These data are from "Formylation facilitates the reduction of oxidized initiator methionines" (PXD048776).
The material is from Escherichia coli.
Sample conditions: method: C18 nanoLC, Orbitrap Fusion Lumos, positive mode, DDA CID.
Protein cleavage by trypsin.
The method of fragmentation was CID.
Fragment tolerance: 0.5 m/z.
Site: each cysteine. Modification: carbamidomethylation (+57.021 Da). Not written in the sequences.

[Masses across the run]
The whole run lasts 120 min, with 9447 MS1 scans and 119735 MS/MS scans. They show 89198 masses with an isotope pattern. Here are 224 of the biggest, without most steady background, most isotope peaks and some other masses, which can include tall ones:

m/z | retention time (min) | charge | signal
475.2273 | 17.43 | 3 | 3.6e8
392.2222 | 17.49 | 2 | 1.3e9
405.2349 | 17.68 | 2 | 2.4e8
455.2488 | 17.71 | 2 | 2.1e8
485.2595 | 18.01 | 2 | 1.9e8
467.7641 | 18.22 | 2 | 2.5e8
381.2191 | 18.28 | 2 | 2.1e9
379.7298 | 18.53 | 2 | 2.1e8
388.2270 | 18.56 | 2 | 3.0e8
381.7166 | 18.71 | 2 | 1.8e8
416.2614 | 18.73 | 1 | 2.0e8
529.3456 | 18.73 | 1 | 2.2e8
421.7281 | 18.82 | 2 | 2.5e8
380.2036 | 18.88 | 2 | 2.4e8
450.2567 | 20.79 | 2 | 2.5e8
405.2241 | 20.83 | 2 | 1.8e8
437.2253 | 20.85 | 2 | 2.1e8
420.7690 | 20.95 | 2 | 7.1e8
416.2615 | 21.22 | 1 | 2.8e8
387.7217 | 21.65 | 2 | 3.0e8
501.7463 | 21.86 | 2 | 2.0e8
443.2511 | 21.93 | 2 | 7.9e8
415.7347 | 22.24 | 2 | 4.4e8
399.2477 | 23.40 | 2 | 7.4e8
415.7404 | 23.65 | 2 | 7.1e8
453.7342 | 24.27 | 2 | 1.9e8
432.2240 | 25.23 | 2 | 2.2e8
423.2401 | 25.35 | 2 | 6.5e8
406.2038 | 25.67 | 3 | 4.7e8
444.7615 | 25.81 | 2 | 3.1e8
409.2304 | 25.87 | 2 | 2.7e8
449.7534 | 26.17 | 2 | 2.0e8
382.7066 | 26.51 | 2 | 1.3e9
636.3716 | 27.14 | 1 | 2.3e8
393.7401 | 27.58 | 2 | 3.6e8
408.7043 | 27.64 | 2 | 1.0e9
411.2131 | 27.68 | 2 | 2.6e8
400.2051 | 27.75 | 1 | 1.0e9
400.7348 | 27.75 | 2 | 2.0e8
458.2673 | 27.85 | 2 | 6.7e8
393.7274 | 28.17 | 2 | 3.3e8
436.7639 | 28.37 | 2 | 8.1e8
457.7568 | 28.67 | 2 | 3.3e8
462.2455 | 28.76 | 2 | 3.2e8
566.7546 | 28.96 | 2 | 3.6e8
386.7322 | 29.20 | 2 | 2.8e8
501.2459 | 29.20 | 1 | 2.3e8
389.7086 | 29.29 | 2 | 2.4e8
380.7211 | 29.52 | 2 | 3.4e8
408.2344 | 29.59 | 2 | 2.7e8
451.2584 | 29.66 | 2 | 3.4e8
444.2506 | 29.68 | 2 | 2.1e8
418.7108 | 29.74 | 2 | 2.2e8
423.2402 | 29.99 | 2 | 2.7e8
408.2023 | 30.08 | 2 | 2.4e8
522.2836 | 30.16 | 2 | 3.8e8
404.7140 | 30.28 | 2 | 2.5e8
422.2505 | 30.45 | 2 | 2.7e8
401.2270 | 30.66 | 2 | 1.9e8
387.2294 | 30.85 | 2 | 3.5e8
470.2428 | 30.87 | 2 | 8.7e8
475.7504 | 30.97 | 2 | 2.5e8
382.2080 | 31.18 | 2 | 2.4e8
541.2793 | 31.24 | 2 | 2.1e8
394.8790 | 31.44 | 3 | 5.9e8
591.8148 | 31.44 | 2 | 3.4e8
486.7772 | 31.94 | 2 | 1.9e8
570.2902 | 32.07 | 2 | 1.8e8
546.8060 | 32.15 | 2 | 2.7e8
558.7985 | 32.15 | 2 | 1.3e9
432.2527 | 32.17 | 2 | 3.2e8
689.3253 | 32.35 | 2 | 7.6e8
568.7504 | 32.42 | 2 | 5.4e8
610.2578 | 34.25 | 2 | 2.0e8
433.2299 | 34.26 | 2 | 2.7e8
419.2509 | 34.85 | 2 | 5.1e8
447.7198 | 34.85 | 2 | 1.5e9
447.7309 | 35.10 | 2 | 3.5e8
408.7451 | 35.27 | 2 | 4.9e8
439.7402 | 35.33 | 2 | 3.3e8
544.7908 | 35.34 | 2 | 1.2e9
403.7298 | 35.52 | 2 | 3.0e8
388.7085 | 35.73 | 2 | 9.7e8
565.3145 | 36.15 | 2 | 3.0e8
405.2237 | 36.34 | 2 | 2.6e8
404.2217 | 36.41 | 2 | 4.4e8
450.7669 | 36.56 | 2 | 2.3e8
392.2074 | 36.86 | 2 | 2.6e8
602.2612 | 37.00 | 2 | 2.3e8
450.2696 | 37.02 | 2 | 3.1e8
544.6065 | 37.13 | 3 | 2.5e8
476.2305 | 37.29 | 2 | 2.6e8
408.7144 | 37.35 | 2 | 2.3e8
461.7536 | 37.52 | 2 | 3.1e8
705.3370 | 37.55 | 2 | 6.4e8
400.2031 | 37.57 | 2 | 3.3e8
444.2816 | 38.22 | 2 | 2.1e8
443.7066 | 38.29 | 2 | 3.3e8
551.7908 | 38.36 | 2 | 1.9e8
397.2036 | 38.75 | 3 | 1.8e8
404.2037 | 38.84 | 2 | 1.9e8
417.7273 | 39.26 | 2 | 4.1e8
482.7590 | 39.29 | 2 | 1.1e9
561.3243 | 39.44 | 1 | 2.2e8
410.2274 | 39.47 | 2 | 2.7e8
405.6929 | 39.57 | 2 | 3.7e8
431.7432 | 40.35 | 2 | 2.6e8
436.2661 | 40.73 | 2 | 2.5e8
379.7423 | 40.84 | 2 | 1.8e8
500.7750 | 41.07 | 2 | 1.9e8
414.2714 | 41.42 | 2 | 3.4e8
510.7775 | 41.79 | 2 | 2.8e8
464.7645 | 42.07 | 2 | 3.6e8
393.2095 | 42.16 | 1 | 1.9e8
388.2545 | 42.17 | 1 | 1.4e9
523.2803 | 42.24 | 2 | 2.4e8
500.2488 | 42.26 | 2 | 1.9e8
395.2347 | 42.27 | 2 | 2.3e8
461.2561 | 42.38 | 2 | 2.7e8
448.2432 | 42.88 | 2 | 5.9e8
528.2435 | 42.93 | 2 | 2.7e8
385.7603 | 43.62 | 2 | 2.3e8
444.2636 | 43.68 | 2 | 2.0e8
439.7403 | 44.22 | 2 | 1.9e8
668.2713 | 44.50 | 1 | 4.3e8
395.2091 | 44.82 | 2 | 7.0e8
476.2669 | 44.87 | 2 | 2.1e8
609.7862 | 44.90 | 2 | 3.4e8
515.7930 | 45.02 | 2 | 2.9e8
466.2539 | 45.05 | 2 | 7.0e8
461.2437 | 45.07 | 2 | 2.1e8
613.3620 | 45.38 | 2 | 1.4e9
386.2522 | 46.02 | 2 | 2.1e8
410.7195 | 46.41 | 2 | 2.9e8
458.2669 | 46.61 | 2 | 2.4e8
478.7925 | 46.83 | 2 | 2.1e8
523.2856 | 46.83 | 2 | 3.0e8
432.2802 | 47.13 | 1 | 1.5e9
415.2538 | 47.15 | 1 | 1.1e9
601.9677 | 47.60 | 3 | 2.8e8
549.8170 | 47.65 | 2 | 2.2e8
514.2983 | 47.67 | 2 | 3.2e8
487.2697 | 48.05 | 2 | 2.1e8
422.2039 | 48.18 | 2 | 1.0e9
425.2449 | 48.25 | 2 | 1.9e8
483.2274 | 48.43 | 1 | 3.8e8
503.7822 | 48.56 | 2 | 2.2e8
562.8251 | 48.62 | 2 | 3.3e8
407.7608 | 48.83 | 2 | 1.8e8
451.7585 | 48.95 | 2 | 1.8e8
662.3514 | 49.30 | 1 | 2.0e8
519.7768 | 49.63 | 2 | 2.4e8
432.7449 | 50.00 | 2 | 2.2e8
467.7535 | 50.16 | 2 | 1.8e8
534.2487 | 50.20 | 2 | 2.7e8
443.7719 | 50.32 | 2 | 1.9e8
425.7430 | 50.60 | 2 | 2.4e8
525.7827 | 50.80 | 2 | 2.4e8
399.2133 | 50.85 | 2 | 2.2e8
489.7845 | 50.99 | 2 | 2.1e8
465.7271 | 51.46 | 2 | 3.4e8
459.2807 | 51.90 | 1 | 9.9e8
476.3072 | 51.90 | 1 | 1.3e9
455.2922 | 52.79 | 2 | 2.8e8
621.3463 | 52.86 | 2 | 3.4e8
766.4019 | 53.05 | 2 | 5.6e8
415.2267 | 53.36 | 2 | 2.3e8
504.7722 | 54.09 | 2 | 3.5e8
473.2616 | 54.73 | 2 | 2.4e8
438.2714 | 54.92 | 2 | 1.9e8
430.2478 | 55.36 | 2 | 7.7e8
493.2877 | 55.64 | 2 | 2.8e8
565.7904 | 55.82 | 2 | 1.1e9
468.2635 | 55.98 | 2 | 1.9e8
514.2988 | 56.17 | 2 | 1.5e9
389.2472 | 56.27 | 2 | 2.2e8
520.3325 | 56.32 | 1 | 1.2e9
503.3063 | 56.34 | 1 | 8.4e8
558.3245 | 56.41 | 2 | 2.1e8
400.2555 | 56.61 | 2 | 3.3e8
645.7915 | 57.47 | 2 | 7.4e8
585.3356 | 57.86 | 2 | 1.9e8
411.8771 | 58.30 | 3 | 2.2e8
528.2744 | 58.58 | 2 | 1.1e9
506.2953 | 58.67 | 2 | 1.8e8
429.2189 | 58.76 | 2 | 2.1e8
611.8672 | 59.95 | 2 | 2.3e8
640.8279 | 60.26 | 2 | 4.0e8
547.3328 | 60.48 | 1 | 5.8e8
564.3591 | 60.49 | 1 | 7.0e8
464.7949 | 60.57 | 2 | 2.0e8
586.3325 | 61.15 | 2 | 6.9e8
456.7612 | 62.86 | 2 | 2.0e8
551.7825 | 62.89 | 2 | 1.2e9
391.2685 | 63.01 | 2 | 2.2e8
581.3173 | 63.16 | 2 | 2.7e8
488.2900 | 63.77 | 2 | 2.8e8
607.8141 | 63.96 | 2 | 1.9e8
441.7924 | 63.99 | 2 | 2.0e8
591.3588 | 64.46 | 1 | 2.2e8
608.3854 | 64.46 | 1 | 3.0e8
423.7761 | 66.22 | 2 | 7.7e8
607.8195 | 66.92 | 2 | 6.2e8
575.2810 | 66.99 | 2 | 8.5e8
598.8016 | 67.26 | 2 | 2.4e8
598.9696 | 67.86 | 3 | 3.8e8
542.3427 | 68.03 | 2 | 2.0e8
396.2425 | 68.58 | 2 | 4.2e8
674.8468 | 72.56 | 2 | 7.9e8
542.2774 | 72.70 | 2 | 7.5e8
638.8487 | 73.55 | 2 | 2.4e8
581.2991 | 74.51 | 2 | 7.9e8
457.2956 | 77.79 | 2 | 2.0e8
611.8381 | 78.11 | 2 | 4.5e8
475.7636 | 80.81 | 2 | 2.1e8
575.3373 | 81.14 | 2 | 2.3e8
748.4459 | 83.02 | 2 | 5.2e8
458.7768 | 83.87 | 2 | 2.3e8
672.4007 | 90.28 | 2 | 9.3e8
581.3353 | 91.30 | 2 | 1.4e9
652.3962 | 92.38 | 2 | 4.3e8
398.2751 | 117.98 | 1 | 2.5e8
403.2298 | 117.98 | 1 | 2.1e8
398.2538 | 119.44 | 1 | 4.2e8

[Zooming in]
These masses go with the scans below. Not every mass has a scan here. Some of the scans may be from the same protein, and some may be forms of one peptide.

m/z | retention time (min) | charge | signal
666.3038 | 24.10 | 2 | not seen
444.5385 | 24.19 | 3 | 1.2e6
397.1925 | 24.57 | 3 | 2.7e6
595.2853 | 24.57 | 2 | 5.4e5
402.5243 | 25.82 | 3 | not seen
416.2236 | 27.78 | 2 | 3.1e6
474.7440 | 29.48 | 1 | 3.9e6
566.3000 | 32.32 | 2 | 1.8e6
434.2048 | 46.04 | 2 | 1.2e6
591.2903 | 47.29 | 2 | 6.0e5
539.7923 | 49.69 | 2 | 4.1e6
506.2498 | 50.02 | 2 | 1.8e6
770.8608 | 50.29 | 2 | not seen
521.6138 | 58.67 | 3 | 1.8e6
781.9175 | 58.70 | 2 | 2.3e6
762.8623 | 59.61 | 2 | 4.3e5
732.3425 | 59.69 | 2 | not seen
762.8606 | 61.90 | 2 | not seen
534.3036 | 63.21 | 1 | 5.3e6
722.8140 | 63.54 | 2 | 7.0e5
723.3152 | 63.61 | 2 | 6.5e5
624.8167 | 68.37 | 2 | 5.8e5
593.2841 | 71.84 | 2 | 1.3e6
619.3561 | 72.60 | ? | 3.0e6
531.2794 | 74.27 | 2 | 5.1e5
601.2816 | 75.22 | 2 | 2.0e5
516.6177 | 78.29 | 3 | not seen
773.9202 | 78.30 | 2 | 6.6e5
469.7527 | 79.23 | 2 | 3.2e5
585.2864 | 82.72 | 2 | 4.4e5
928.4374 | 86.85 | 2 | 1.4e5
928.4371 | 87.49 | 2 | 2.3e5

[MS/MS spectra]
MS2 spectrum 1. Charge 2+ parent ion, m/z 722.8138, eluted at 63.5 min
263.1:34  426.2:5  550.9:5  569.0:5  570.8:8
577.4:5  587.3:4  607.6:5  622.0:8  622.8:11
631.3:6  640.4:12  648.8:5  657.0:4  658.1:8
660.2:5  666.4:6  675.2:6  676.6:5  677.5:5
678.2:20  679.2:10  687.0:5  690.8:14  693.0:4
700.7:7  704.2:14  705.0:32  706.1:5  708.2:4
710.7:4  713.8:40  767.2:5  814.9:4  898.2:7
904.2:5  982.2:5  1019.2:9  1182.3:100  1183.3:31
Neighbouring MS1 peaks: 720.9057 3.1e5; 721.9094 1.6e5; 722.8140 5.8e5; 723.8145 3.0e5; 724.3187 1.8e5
Candidate sequences: {"ISAQM(ox)GYHDYPF": "near certain"}
From: HTH-type transcriptional regulator KdgR (kdgR, P76268)
Peak identities: 263.1 (y2) | 426.2 (y3) | 678.2 (y5) | 898.2 (y7) | 622.8 (y10(2+)) | 666.4 (y11(2+)) | 767.2 (b7) | 904.2 (b8) | 1019.2 (b9) | 1182.3 (b10) | 640.4 (b11(2+)) | 660.2 (y5-H2O) | 713.8 (parent-H2O(2+)) | 679.2 (y5 13C) | 1183.3 (b10 13C)

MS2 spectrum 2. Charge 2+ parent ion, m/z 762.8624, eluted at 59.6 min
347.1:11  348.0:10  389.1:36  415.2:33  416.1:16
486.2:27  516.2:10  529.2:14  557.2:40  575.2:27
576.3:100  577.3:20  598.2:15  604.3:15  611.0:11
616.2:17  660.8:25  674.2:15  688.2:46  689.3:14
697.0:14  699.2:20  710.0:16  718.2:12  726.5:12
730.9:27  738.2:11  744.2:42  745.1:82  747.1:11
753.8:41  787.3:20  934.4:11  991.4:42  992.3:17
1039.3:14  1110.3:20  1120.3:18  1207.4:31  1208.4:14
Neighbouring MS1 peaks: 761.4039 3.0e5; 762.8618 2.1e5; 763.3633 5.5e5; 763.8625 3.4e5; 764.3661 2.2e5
Candidate sequences: {"FGISEGM(ox)VMAAGPGGK": "near certain"}
From: Methionine--tRNA ligase (metG, P00959)
Peak identities: 415.2 (y5) | 486.2 (y6) | 557.2 (y7) | 688.2 (y8) | 787.3 (y9) | 934.4 (y10) | 991.4 (y11) | 1120.3 (y12) | 1207.4 (y13) | 604.3 (y13(2+)) | 660.8 (y14(2+)) | 738.2 (b7) | 1039.3 (b10) | 1110.3 (b11) | 516.2 (b5-H2O) | 753.8 (parent-H2O(2+)) | 689.3 (y8 13C) | 992.3 (y11 13C) | 1208.4 (y13 13C)

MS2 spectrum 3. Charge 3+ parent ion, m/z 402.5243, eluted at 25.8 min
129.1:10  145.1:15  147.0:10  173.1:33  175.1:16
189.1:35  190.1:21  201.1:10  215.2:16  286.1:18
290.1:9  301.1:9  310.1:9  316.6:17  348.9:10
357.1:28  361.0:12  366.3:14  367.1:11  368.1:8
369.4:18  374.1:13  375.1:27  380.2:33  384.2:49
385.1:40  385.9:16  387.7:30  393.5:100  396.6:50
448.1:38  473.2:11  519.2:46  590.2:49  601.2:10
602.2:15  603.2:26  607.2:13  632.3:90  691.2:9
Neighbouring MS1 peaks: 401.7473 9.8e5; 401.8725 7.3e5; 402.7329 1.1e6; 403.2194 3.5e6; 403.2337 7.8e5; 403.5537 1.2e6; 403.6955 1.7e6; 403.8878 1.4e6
Candidate sequences: unknown

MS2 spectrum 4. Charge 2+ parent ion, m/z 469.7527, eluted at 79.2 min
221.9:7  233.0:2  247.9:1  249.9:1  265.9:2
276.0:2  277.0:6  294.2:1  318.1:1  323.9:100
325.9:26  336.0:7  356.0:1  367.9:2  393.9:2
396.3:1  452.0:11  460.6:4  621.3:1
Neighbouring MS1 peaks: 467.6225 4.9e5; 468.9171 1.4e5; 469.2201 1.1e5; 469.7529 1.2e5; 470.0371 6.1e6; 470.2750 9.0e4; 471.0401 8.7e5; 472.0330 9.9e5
Candidate sequences: {"VW(diox)VLDFK": "long shot"}
From: Probable protease SohB (sohB, P0AG14), if the peptide is right
Peak identities: 277.0 (y2-NH3) | 460.6 (parent-H2O(2+))

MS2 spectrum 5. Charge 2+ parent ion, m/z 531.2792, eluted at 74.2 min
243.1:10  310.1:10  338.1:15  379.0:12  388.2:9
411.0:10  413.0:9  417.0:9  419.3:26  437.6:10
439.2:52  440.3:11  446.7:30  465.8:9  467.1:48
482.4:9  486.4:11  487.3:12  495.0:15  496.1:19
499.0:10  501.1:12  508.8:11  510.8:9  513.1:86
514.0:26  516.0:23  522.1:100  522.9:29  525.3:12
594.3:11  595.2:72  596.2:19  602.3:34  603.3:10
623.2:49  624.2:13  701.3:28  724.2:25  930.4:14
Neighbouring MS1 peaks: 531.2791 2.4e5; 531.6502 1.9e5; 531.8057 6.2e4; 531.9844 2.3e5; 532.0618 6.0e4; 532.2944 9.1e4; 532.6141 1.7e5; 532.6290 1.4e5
Candidate sequences: {"(pyro)-QILEGVEYK": "very likely"}
From: HTH-type transcriptional regulator KdgR (kdgR, P76268)
Peak identities: 439.2 (y3) | 595.2 (y5) | 724.2 (y6) | 419.3 (y7(2+)) | 338.1 (b3) | 467.1 (b4) | 623.2 (b6) | 310.1 (y2 or a3) | 522.1 (parent-H2O(2+)) | 440.3 (y3 13C) | 596.2 (y5 13C) | 624.2 (b6 13C)

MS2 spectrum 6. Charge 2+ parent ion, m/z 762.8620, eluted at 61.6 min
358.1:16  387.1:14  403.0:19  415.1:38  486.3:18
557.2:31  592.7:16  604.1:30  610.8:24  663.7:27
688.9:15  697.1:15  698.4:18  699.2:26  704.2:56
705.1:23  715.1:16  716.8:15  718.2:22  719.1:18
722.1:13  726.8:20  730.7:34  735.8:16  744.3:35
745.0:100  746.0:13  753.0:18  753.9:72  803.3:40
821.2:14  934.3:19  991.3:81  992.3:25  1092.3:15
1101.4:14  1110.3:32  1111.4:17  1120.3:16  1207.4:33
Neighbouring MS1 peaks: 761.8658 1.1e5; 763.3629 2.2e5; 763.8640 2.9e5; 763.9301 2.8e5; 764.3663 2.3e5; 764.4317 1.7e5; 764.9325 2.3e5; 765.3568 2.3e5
Same precursor as scan 2, but 2 min later. A modification may sit on another residue here, which would move the fragments between the two sites. Shared peaks include scan 2's y5, y6, y7, y10, y11, y12, y13 and y13(2+).
Candidate sequences: {"FGISEGMVM(ox)AAGPGGK": "near certain"}
From: Methionine--tRNA ligase (metG, P00959)
Peak identities: 358.1 (y4) | 415.1 (y5) | 486.3 (y6) | 557.2 (y7) | 704.2 (y8) | 803.3 (y9) | 934.3 (y10) | 991.3 (y11) | 1120.3 (y12) | 1207.4 (y13) | 604.1 (y13(2+)) | 722.1 (b7) | 821.2 (b8) | 1110.3 (b11) | 387.1 (b4-H2O) | 1092.3 (b11-H2O) | 753.9 (parent-H2O(2+)) | 705.1 (y8 13C) | 992.3 (y11 13C) | 1111.4 (b11 13C)

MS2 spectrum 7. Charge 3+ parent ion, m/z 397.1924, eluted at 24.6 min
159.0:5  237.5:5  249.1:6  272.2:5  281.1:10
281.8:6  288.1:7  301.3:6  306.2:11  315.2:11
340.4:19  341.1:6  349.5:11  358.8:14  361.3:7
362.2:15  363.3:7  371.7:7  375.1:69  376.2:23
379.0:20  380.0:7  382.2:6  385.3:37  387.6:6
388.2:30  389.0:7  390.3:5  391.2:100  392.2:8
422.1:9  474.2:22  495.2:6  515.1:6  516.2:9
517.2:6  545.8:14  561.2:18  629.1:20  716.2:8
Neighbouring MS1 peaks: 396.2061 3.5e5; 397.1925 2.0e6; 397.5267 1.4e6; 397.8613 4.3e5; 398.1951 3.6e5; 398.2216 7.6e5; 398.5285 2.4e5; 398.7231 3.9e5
Candidate sequences: {"TM(ox)HDGASVSLR": "near certain"}
From: Uncharacterized protein YdeI (ydeI, P31130)
Peak identities: 288.1 (y2) | 375.1 (y3) | 474.2 (y4) | 561.2 (y5) | 281.1 (y5(2+)) | 249.1 (b2) | 629.1 (b6) | 315.2 (b6(2+)) | 716.2 (b7) | 358.8 (b7(2+)) | 272.2 (y5-H2O(2+)) | 306.2 (b6-H2O(2+)) | 349.5 (b7-H2O(2+)) | 391.2 (parent-H2O(3+)) | 376.2 (y3 13C)

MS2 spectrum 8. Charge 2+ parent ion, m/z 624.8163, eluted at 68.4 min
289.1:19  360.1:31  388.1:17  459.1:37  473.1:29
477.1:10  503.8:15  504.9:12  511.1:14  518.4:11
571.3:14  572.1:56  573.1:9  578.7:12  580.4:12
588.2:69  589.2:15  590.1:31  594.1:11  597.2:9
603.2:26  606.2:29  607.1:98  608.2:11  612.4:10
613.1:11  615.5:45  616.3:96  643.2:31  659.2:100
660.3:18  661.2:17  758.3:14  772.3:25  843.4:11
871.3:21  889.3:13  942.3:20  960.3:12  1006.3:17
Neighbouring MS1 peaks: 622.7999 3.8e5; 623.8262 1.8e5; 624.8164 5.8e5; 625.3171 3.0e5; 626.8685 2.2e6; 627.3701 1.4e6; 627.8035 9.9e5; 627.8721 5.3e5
Candidate sequences: {"EIM(diox)ALADLANR": "very likely"}
From: Methionine--tRNA ligase (metG, P00959)
Peak identities: 289.1 (y2) | 360.1 (y3) | 473.1 (y4) | 588.2 (y5) | 659.2 (y6) | 772.3 (y7) | 843.4 (y8) | 1006.3 (y9) | 503.8 (y9(2+)) | 477.1 (b4) | 590.1 (b5) | 889.3 (b8) | 960.3 (b9) | 388.1 (b3-H2O) | 459.1 (b4-H2O) | 572.1 (b5-H2O) | 643.2 (b6-H2O) | 758.3 (b7-H2O) | 871.3 (b8-H2O) | 942.3 (b9-H2O) | 615.5 (parent-H2O(2+)) | 573.1 (b5-H2O 13C) | 589.2 (y5 13C) | 660.3 (y6 13C)

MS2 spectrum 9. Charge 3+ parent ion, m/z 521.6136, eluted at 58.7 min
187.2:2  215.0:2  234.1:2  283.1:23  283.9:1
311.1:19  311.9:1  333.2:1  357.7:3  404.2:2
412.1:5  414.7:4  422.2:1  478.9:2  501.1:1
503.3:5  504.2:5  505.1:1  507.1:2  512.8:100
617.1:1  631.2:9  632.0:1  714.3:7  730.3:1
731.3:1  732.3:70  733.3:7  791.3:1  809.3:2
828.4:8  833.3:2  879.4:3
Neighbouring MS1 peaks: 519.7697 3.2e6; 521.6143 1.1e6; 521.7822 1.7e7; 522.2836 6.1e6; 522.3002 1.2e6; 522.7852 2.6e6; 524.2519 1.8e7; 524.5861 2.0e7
Candidate sequences: {"LIM(ox)DQIILQM(ox)GQK": "very likely"}
From: Chaperone SurA (surA, P0ABZ8)
Peak identities: none made

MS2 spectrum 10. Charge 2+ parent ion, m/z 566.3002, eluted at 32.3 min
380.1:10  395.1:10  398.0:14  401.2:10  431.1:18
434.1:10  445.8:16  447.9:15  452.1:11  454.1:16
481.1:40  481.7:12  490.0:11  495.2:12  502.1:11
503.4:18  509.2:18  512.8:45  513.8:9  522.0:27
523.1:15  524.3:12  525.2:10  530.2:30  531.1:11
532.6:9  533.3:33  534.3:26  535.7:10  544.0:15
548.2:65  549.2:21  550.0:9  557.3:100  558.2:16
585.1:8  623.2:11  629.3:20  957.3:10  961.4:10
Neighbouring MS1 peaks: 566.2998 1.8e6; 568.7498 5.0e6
Candidate sequences: {"AVANM(ox)VVNAAR": "near certain"}
From: Sensor histidine kinase EnvZ (envZ, P0AEJ4)
Peak identities: 431.1 (y4) | 530.2 (y5) | 629.3 (y6) | 445.8 (y8(2+)) | 961.4 (y9) | 481.1 (y9(2+)) | 957.3 (b10) | 585.1 (b6-NH3) | 557.3 (parent-H2O(2+)) | 531.1 (y5 13C)

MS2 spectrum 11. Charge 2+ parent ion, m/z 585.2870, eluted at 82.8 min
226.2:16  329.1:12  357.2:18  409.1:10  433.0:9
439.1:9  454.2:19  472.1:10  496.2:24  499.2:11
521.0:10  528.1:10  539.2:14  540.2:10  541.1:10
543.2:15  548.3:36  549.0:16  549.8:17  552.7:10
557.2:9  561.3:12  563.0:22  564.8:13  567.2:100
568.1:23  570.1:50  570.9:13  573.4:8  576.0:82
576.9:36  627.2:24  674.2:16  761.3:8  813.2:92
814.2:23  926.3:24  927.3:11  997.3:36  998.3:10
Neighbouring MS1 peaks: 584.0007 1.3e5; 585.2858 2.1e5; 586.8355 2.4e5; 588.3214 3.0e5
Candidate sequences: {"ATAIWMSFDK": "near certain"}
From: Signal peptidase I (lepB, P00803)
Peak identities: 409.1 (y3) | 496.2 (y4) | 627.2 (y5) | 813.2 (y6) | 926.3 (y7) | 997.3 (y8) | 499.2 (y8(2+)) | 549.8 (y9(2+)) | 357.2 (b4) | 543.2 (b5) | 674.2 (b6) | 761.3 (b7) | 329.1 (a4) | 576.0 (parent-H2O(2+)) | 814.2 (y6 13C) | 927.3 (y7 13C) | 998.3 (y8 13C)

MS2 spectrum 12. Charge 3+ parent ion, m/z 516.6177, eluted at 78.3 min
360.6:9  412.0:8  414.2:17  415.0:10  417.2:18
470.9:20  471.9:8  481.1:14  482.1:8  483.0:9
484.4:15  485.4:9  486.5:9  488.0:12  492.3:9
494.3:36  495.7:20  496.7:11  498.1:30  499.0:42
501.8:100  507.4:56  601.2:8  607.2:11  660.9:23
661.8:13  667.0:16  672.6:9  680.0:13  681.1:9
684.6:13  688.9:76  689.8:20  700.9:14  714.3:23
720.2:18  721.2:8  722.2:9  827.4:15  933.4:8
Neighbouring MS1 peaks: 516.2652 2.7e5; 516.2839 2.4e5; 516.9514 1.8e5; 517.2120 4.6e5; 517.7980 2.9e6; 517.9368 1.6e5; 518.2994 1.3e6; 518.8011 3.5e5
Candidate sequences: {"LIMDQIILQM(ox)GQK with an M+1 precursor": "likely"}
From: Chaperone SurA (surA, P0ABZ8), if the peptide is right
Peak identities: 607.2 (y5) | 720.2 (y6) | 360.6 (y6(2+)) | 417.2 (y7(2+)) | 660.9 (y11(2+)) | 601.2 (b5) | 714.3 (b6) | 827.4 (b7) | 414.2 (b7(2+)) | 470.9 (b8(2+)) | 700.9 (b12(2+)) | 721.2 (y6 13C)

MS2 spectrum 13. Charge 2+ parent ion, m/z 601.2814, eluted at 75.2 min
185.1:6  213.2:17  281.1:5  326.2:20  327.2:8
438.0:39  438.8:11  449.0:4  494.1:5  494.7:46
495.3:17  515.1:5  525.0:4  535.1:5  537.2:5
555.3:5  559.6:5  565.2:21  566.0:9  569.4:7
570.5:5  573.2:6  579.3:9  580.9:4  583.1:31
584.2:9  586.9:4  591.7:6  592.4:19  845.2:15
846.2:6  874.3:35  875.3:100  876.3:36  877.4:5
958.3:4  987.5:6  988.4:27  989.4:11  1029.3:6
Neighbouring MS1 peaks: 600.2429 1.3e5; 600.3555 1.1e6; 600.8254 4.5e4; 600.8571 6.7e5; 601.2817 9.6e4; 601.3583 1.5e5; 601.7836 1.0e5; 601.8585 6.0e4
Candidate sequences: {"ATAIWM(diox)SFDK": "long shot"}
From: Signal peptidase I (lepB, P00803), if the peptide is right
Peak identities: 845.2 (y6) | 958.3 (y7) | 1029.3 (y8) | 592.4 (parent-H2O(2+)) | 846.2 (y6 13C)

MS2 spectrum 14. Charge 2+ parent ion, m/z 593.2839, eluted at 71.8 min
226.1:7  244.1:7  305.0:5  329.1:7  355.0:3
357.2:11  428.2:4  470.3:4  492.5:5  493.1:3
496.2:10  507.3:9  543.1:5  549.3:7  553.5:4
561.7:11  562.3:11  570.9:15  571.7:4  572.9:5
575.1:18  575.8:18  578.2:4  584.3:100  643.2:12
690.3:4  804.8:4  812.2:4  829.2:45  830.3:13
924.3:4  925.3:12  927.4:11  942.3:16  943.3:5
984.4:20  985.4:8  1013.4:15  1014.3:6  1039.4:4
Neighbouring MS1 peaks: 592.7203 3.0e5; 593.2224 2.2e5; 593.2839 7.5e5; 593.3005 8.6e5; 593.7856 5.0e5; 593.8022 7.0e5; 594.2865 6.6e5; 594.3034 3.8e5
Compared with scan 11, the neutral mass is about 15.99 Da heavier. Recurring here: scan 11's b4, b5 and y4. Shifted by that mass: that scan's b6 to 690.3, y5 to 643.2, y6 to 829.2, y7 to 942.3, y8 to 1013.4.
Candidate sequences: {"ATAIWM(ox)SFDK": "near certain"}
From: Signal peptidase I (lepB, P00803)
Peak identities: 496.2 (y4) | 643.2 (y5) | 829.2 (y6) | 942.3 (y7) | 1013.4 (y8) | 507.3 (y8(2+)) | 357.2 (b4) | 543.1 (b5) | 690.3 (b6) | 1039.4 (b9) | 812.2 (y6-NH3) | 925.3 (y7-NH3) | 226.1 (b3-H2O) | 329.1 (a4) | 584.3 (parent-H2O(2+)) | 830.3 (y6 13C) | 943.3 (y7 13C) | 1014.3 (y8 13C)

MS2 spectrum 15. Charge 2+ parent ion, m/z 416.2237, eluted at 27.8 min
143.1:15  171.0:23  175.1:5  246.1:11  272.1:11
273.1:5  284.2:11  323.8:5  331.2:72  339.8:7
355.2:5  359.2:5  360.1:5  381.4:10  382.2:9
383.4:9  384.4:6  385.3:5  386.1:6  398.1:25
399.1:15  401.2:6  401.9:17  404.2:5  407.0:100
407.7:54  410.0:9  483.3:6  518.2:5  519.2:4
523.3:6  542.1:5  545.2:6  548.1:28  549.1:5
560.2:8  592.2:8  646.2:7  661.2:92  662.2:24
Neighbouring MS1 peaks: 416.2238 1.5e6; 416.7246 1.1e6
Candidate sequences: {"AVLEM(ox)PR": "very likely"}
From: Methionyl-tRNA formyltransferase (fmt, Q8X8F1)
Peak identities: 175.1 (y1) | 272.1 (y2) | 548.1 (y4) | 661.2 (y5) | 331.2 (y5(2+)) | 171.0 (b2) | 284.2 (b3) | 560.2 (b5) | 401.2 (y3-H2O) | 542.1 (b5-H2O) | 143.1 (a2) | 407.0 (parent-H2O(2+)) | 549.1 (y4 13C) | 662.2 (y5 13C)

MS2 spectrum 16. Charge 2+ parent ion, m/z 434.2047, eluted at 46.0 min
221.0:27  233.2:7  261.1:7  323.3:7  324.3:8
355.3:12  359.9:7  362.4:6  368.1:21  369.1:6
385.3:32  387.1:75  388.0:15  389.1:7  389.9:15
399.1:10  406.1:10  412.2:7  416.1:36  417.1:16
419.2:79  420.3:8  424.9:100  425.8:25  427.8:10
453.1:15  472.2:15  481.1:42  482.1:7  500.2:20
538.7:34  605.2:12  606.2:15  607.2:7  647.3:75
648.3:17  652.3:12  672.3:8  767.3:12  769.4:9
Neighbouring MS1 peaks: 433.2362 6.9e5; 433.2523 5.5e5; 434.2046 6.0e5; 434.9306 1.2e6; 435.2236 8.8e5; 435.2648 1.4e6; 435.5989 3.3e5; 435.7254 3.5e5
Candidate sequences: {"GM(diox)FLPDR": "very likely"}
From: Methionine--tRNA ligase (metG, P00959)
Peak identities: 387.1 (y3) | 500.2 (y4) | 647.3 (y5) | 324.3 (y5(2+)) | 406.1 (y6(2+)) | 221.0 (b2) | 368.1 (b3) | 481.1 (b4) | 453.1 (a4) | 424.9 (parent-H2O(2+)) | 388.0 (y3 13C) | 648.3 (y5 13C)

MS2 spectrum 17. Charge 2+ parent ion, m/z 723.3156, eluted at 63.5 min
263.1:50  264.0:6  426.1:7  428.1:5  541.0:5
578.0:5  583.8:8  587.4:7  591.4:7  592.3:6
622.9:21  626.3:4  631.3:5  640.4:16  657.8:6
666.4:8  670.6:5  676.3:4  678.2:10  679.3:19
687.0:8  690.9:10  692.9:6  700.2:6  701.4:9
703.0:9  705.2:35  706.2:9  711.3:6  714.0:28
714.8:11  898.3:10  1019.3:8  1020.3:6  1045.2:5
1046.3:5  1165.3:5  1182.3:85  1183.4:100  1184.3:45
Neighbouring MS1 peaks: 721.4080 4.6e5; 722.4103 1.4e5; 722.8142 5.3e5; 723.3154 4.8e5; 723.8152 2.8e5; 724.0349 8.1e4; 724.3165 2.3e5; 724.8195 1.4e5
Candidate sequences: {"ISAQM(ox)GYHDYPF with an M+1 precursor": "near certain"}
From: HTH-type transcriptional regulator KdgR (kdgR, P76268)
Peak identities: 263.1 (y2) | 426.1 (y3) | 678.2 (y5) | 898.3 (y7) | 1045.2 (y8) | 587.4 (y9(2+)) | 622.9 (y10(2+)) | 666.4 (y11(2+)) | 1019.3 (b9) | 1182.3 (b10) | 640.4 (b11(2+)) | 1165.3 (b10-NH3) | 714.0 (parent-H2O(2+)) | 1020.3 (b9 13C)

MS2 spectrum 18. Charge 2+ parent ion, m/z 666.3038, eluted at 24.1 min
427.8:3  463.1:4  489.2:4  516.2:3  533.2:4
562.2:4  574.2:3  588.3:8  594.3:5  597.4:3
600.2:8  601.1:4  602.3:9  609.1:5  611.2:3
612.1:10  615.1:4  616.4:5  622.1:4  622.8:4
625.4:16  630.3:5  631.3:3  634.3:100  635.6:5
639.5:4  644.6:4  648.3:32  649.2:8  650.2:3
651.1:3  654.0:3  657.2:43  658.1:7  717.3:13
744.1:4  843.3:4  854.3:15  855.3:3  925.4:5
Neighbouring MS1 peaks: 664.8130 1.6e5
Candidate sequences: {"GSM(ox)DAHEVNSLR": "near certain"}
From: Probable protease SohB (sohB, P0AG14)
Peak identities: 489.2 (y4) | 588.3 (y5) | 717.3 (y6) | 854.3 (y7) | 925.4 (y8) | 615.1 (b6) | 744.1 (b7) | 843.3 (b8) | 657.2 (parent-H2O(2+)) | 855.3 (y7 13C)

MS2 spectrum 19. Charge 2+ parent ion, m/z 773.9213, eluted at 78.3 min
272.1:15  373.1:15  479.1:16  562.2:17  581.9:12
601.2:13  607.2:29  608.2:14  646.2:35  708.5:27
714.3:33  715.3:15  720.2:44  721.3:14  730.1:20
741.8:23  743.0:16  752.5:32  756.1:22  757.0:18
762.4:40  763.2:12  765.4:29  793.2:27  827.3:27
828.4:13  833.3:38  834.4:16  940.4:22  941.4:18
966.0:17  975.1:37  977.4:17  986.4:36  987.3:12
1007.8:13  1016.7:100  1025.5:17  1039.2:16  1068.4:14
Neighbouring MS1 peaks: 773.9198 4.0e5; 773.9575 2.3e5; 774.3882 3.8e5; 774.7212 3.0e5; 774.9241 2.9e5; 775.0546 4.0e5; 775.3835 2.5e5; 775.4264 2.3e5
Candidate sequences: {"LIMDQIILQM(ox)GQK": "very likely"}
From: Chaperone SurA (surA, P0ABZ8)
Peak identities: 479.1 (y4) | 607.2 (y5) | 720.2 (y6) | 833.3 (y7) | 601.2 (b5) | 714.3 (b6) | 827.3 (b7) | 940.4 (b8) | 1068.4 (b9) | 608.2 (y5 13C) | 715.3 (b6 13C) | 721.3 (y6 13C) | 828.4 (b7 13C) | 834.4 (y7 13C)

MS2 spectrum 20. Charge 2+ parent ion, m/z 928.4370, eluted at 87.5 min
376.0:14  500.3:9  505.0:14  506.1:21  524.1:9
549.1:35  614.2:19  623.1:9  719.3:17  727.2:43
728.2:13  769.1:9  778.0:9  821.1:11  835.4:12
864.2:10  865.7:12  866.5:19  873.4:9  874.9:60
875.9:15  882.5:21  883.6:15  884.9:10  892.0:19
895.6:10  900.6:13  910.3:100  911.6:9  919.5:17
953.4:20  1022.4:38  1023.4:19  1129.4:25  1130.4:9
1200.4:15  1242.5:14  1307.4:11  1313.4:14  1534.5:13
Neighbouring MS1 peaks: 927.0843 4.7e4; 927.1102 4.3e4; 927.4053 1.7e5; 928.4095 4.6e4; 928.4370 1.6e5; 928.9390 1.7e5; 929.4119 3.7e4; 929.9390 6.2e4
Candidate sequences: {"DADLQAICSM(diox)GINLFR": "very likely"}
From: Methionine--tRNA ligase (metG, P00959)
Peak identities: 549.1 (y4) | 719.3 (y6) | 882.5 (y7) | 1129.4 (y9) | 1242.5 (y10) | 778.0 (y13(2+)) | 835.4 (y14(2+)) | 614.2 (b6) | 727.2 (b7) | 1307.4 (b12) | 1534.5 (b14) | 919.5 (parent-H2O(2+)) | 728.2 (b7 13C) | 883.6 (y7 13C) | 1130.4 (y9 13C)

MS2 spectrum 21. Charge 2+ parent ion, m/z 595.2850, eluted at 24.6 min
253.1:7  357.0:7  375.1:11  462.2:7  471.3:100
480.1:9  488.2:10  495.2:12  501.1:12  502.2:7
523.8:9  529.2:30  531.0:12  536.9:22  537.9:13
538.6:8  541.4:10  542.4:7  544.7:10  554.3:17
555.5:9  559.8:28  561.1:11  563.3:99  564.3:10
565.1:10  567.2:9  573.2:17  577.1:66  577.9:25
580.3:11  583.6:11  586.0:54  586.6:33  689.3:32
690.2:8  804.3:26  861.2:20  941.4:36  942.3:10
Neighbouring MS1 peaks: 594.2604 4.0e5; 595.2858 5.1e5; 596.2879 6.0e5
Candidate sequences: {"TM(ox)HDGASVSLR": "near certain"}
From: Uncharacterized protein YdeI (ydeI, P31130)
Peak identities: 375.1 (y3) | 561.1 (y5) | 689.3 (y7) | 804.3 (y8) | 941.4 (y9) | 471.3 (y9(2+)) | 544.7 (y10(2+)) | 501.1 (b4) | 357.0 (y3-H2O) | 462.2 (y9-H2O(2+)) | 586.0 (parent-H2O(2+)) | 690.2 (y7 13C) | 942.3 (y9 13C)

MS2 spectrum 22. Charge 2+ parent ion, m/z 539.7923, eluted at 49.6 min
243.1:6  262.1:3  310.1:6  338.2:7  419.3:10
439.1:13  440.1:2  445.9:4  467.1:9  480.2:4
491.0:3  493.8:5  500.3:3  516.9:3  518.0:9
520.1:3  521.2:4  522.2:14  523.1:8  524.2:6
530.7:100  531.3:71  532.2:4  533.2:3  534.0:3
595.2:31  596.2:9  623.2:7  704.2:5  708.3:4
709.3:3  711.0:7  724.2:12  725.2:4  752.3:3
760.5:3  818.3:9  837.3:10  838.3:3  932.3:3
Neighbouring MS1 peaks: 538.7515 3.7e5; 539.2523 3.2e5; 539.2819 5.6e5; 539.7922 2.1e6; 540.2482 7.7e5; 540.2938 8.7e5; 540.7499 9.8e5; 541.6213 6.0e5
Against scan 5, this peptide measures about 17.03 Da heavier. Recurring here: that scan's y3, y5, y6 and y7(2+).
Candidate sequences: {"QILEGVEYK": "near certain"}
From: HTH-type transcriptional regulator KdgR (kdgR, P76268)
Peak identities: 310.1 (y2) | 439.1 (y3) | 595.2 (y5) | 724.2 (y6) | 837.3 (y7) | 419.3 (y7(2+)) | 932.3 (b8) | 520.1 (y4-H2O) | 521.2 (y4-NH3) | 338.2 (b3-NH3) | 467.1 (b4-NH3) | 623.2 (b6-NH3) | 752.3 (b7-NH3) | 530.7 (parent-H2O(2+)) | 440.1 (y3 13C) | 596.2 (y5 13C) | 725.2 (y6 13C) | 838.3 (y7 13C)

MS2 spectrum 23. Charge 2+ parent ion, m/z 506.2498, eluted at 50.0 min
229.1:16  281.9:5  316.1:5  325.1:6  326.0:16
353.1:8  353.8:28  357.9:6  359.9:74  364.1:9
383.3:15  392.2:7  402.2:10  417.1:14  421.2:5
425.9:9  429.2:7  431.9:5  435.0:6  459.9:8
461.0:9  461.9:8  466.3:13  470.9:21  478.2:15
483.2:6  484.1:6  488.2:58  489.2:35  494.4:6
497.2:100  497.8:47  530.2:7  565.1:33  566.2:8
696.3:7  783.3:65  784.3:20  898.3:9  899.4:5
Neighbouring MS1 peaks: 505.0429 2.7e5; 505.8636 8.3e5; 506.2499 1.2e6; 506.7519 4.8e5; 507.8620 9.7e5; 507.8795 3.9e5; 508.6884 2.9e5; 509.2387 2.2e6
Candidate sequences: {"IDSMYNLR": "near certain"}
From: HTH-type transcriptional regulator KdgR (kdgR, P76268)
Peak identities: 402.2 (y3) | 565.1 (y4) | 696.3 (y5) | 783.3 (y6) | 392.2 (y6(2+)) | 898.3 (y7) | 229.1 (b2) | 316.1 (b3) | 383.3 (y6-H2O(2+)) | 429.2 (b4-H2O) | 497.2 (parent-H2O(2+)) | 566.2 (y4 13C) | 784.3 (y6 13C) | 899.4 (y7 13C)

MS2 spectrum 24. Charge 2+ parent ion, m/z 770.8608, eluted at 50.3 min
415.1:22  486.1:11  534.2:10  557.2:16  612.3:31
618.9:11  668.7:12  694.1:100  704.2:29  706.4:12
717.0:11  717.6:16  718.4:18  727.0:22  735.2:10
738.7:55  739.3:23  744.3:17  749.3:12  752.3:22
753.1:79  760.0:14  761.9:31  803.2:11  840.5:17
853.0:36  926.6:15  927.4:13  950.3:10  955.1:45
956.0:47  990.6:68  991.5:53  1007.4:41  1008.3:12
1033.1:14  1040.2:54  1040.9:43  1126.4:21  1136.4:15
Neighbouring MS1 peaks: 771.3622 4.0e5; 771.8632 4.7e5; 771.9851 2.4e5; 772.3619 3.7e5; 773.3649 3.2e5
Relative to scan 2, this peptide measures about 16.00 Da heavier. The peaks in common include scan 2's y5, y6 and y7. Moved by the same mass: that scan's b11 to 1126.4, y8 to 704.2, y9 to 803.2, y10 to 950.3, y11 to 1007.4.
Candidate sequences: {"FGISEGM(ox)VM(ox)AAGPGGK": "near certain"}
From: Methionine--tRNA ligase (metG, P00959)
Peak identities: 415.1 (y5) | 486.1 (y6) | 557.2 (y7) | 704.2 (y8) | 803.2 (y9) | 950.3 (y10) | 1007.4 (y11) | 1136.4 (y12) | 612.3 (y13(2+)) | 668.7 (y14(2+)) | 534.2 (b5) | 1126.4 (b11) | 761.9 (parent-H2O(2+)) | 1008.3 (y11 13C)

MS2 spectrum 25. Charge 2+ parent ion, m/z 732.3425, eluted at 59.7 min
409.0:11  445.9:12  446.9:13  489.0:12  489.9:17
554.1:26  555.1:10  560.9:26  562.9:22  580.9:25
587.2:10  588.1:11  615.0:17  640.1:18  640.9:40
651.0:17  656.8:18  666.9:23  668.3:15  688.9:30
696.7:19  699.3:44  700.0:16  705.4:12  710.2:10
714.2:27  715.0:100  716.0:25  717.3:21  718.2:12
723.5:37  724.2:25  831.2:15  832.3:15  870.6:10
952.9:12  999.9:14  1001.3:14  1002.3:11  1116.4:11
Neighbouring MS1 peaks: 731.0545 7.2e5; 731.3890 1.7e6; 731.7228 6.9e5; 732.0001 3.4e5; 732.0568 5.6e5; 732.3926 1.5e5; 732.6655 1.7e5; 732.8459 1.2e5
Candidate sequences: {"LAYDGLNYN(deam)TYR": "very likely", "LAYDGLN(deam)YNTYR": "long shot"}
From: Chaperone SurA (surA, P0ABZ8)
Peak identities under the best match: 554.1 (y4) | 717.3 (y5) | 831.2 (y6) | 1001.3 (y8) | 1116.4 (y9) | 699.3 (y5-H2O) | 723.5 (parent-H2O(2+)) | 555.1 (y4 13C) | 718.2 (y5 13C) | 1002.3 (y8 13C)

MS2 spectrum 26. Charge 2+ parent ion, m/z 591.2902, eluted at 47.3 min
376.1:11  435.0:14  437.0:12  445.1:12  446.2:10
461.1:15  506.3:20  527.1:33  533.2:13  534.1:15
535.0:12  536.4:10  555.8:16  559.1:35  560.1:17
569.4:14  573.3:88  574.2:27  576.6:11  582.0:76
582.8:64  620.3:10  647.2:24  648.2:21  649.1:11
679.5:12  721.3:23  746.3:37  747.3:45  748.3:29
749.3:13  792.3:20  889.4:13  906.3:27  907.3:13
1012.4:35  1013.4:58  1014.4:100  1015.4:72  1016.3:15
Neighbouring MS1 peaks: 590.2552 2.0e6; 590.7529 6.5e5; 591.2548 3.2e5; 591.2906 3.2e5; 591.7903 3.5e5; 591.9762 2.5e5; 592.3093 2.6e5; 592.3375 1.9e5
Candidate sequences: {"M(ox)QNATNFLAR": "near certain"}
From: Uncharacterized protein YagN (yagN, P71297)
Peak identities: 506.3 (y4) | 620.3 (y5) | 721.3 (y6) | 792.3 (y7) | 906.3 (y8) | 461.1 (b4) | 889.4 (y8-NH3) | 582.0 (parent-H2O(2+)) | 907.3 (y8 13C)

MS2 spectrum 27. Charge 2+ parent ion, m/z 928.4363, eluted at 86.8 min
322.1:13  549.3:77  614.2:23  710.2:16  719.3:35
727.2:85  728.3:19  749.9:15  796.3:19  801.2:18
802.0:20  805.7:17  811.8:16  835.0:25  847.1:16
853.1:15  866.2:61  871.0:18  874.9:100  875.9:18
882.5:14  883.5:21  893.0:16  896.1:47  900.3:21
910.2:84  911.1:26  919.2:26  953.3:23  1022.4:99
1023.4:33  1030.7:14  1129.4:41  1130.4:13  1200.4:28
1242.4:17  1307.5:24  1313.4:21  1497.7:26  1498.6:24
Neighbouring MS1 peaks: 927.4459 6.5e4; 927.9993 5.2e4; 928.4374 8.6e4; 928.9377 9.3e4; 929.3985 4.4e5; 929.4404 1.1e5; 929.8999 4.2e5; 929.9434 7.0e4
The same precursor as scan 20. Shared peaks include scan 20's b6, b7, b12, y4, y6, y7 and y9.
Candidate sequences: {"DADLQAICSM(diox)GINLFR": "very likely"}
From: Methionine--tRNA ligase (metG, P00959)
Peak identities: 322.1 (y2) | 549.3 (y4) | 719.3 (y6) | 882.5 (y7) | 1129.4 (y9) | 1313.4 (y11) | 871.0 (y15(2+)) | 614.2 (b6) | 727.2 (b7) | 1307.5 (b12) | 710.2 (b7-NH3) | 919.2 (parent-H2O(2+)) | 728.3 (b7 13C) | 1130.4 (y9 13C)

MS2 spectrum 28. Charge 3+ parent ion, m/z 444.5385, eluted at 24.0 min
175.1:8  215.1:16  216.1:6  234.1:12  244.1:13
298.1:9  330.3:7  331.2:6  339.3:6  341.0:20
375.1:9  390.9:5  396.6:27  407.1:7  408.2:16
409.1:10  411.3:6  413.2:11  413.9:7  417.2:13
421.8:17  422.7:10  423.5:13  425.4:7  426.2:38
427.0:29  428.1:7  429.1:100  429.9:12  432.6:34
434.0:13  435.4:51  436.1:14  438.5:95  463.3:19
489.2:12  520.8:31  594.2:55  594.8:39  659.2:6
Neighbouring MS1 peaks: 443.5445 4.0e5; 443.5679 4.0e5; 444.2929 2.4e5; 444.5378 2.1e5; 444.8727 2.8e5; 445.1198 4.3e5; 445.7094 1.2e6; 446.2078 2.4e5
Candidate sequences: {"GSM(ox)DAHEVNSLR": "near certain"}
From: Probable protease SohB (sohB, P0AG14)
Peak identities: 175.1 (y1) | 375.1 (y3) | 489.2 (y4) | 463.3 (y8(2+)) | 520.8 (y9(2+)) | 594.2 (y10(2+)) | 407.1 (b4) | 413.2 (b8-H2O(2+)) | 438.5 (parent-H2O(3+))

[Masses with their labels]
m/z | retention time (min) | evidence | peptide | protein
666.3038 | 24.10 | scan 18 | GSM(ox)DAHEVNSLR | sohB
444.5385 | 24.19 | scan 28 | GSM(ox)DAHEVNSLR | sohB
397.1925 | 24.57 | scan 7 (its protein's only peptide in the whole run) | TM(ox)HDGASVSLR | ydeI (rests on one peptide)
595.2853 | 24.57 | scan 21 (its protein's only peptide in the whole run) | TM(ox)HDGASVSLR | ydeI (rests on one peptide)
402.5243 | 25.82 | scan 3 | unknown | -
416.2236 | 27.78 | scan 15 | AVLEM(ox)PR | fmt
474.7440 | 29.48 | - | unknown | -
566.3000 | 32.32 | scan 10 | AVANM(ox)VVNAAR | envZ
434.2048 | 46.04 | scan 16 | GM(diox)FLPDR | metG
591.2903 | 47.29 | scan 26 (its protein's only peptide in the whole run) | M(ox)QNATNFLAR | yagN (rests on one peptide)
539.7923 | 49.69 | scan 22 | QILEGVEYK | kdgR
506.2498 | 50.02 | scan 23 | IDSMYNLR | kdgR
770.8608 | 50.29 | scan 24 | FGISEGM(ox)VM(ox)AAGPGGK | metG
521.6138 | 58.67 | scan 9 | LIM(ox)DQIILQM(ox)GQK | surA
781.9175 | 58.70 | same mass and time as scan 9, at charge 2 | LIM(ox)DQIILQM(ox)GQK | surA
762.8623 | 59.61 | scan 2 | FGISEGM(ox)VMAAGPGGK | metG
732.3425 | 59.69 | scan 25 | LAYDGLNYN(deam)TYR (site uncertain) | surA
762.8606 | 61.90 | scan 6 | FGISEGMVM(ox)AAGPGGK | metG
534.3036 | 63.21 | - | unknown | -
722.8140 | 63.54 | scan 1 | ISAQM(ox)GYHDYPF | kdgR
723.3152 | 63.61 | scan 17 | ISAQM(ox)GYHDYPF with an M+1 precursor | kdgR
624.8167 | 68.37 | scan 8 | EIM(diox)ALADLANR | metG
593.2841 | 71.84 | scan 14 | ATAIWM(ox)SFDK | lepB
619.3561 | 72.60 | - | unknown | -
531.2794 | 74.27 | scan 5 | (pyro)-QILEGVEYK | kdgR
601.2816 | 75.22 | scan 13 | ATAIWM(diox)SFDK (only a guess) | lepB, if the peptide is right
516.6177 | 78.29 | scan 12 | LIMDQIILQM(ox)GQK with an M+1 precursor (uncertain) | surA, if the peptide is right
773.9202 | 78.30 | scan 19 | LIMDQIILQM(ox)GQK | surA
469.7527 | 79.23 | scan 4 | VW(diox)VLDFK (only a guess) | sohB, if the peptide is right
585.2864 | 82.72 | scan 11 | ATAIWMSFDK | lepB
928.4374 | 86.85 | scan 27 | DADLQAICSM(diox)GINLFR | metG
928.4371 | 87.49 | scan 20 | DADLQAICSM(diox)GINLFR | metG

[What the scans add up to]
- Scans 1, 5, 17, 22 and 23: 3 peptides of HTH-type transcriptional regulator KdgR (kdgR, P76268). These scans cover residues 124-131, 162-170 and 252-263 of its 263 residues.
- Scans 2, 6, 8, 16, 20, 24 and 27: 4 peptides of Methionine--tRNA ligase (metG, P00959). These scans cover residues 134-140, 444-454, 471-486 and 644-659 of its 677 residues.
- Scans 9, 19 and 25: 2 peptides of Chaperone SurA (surA, P0ABZ8). These scans cover residues 74-86 and 118-129 of its 428 residues. Scan 12 may belong here too.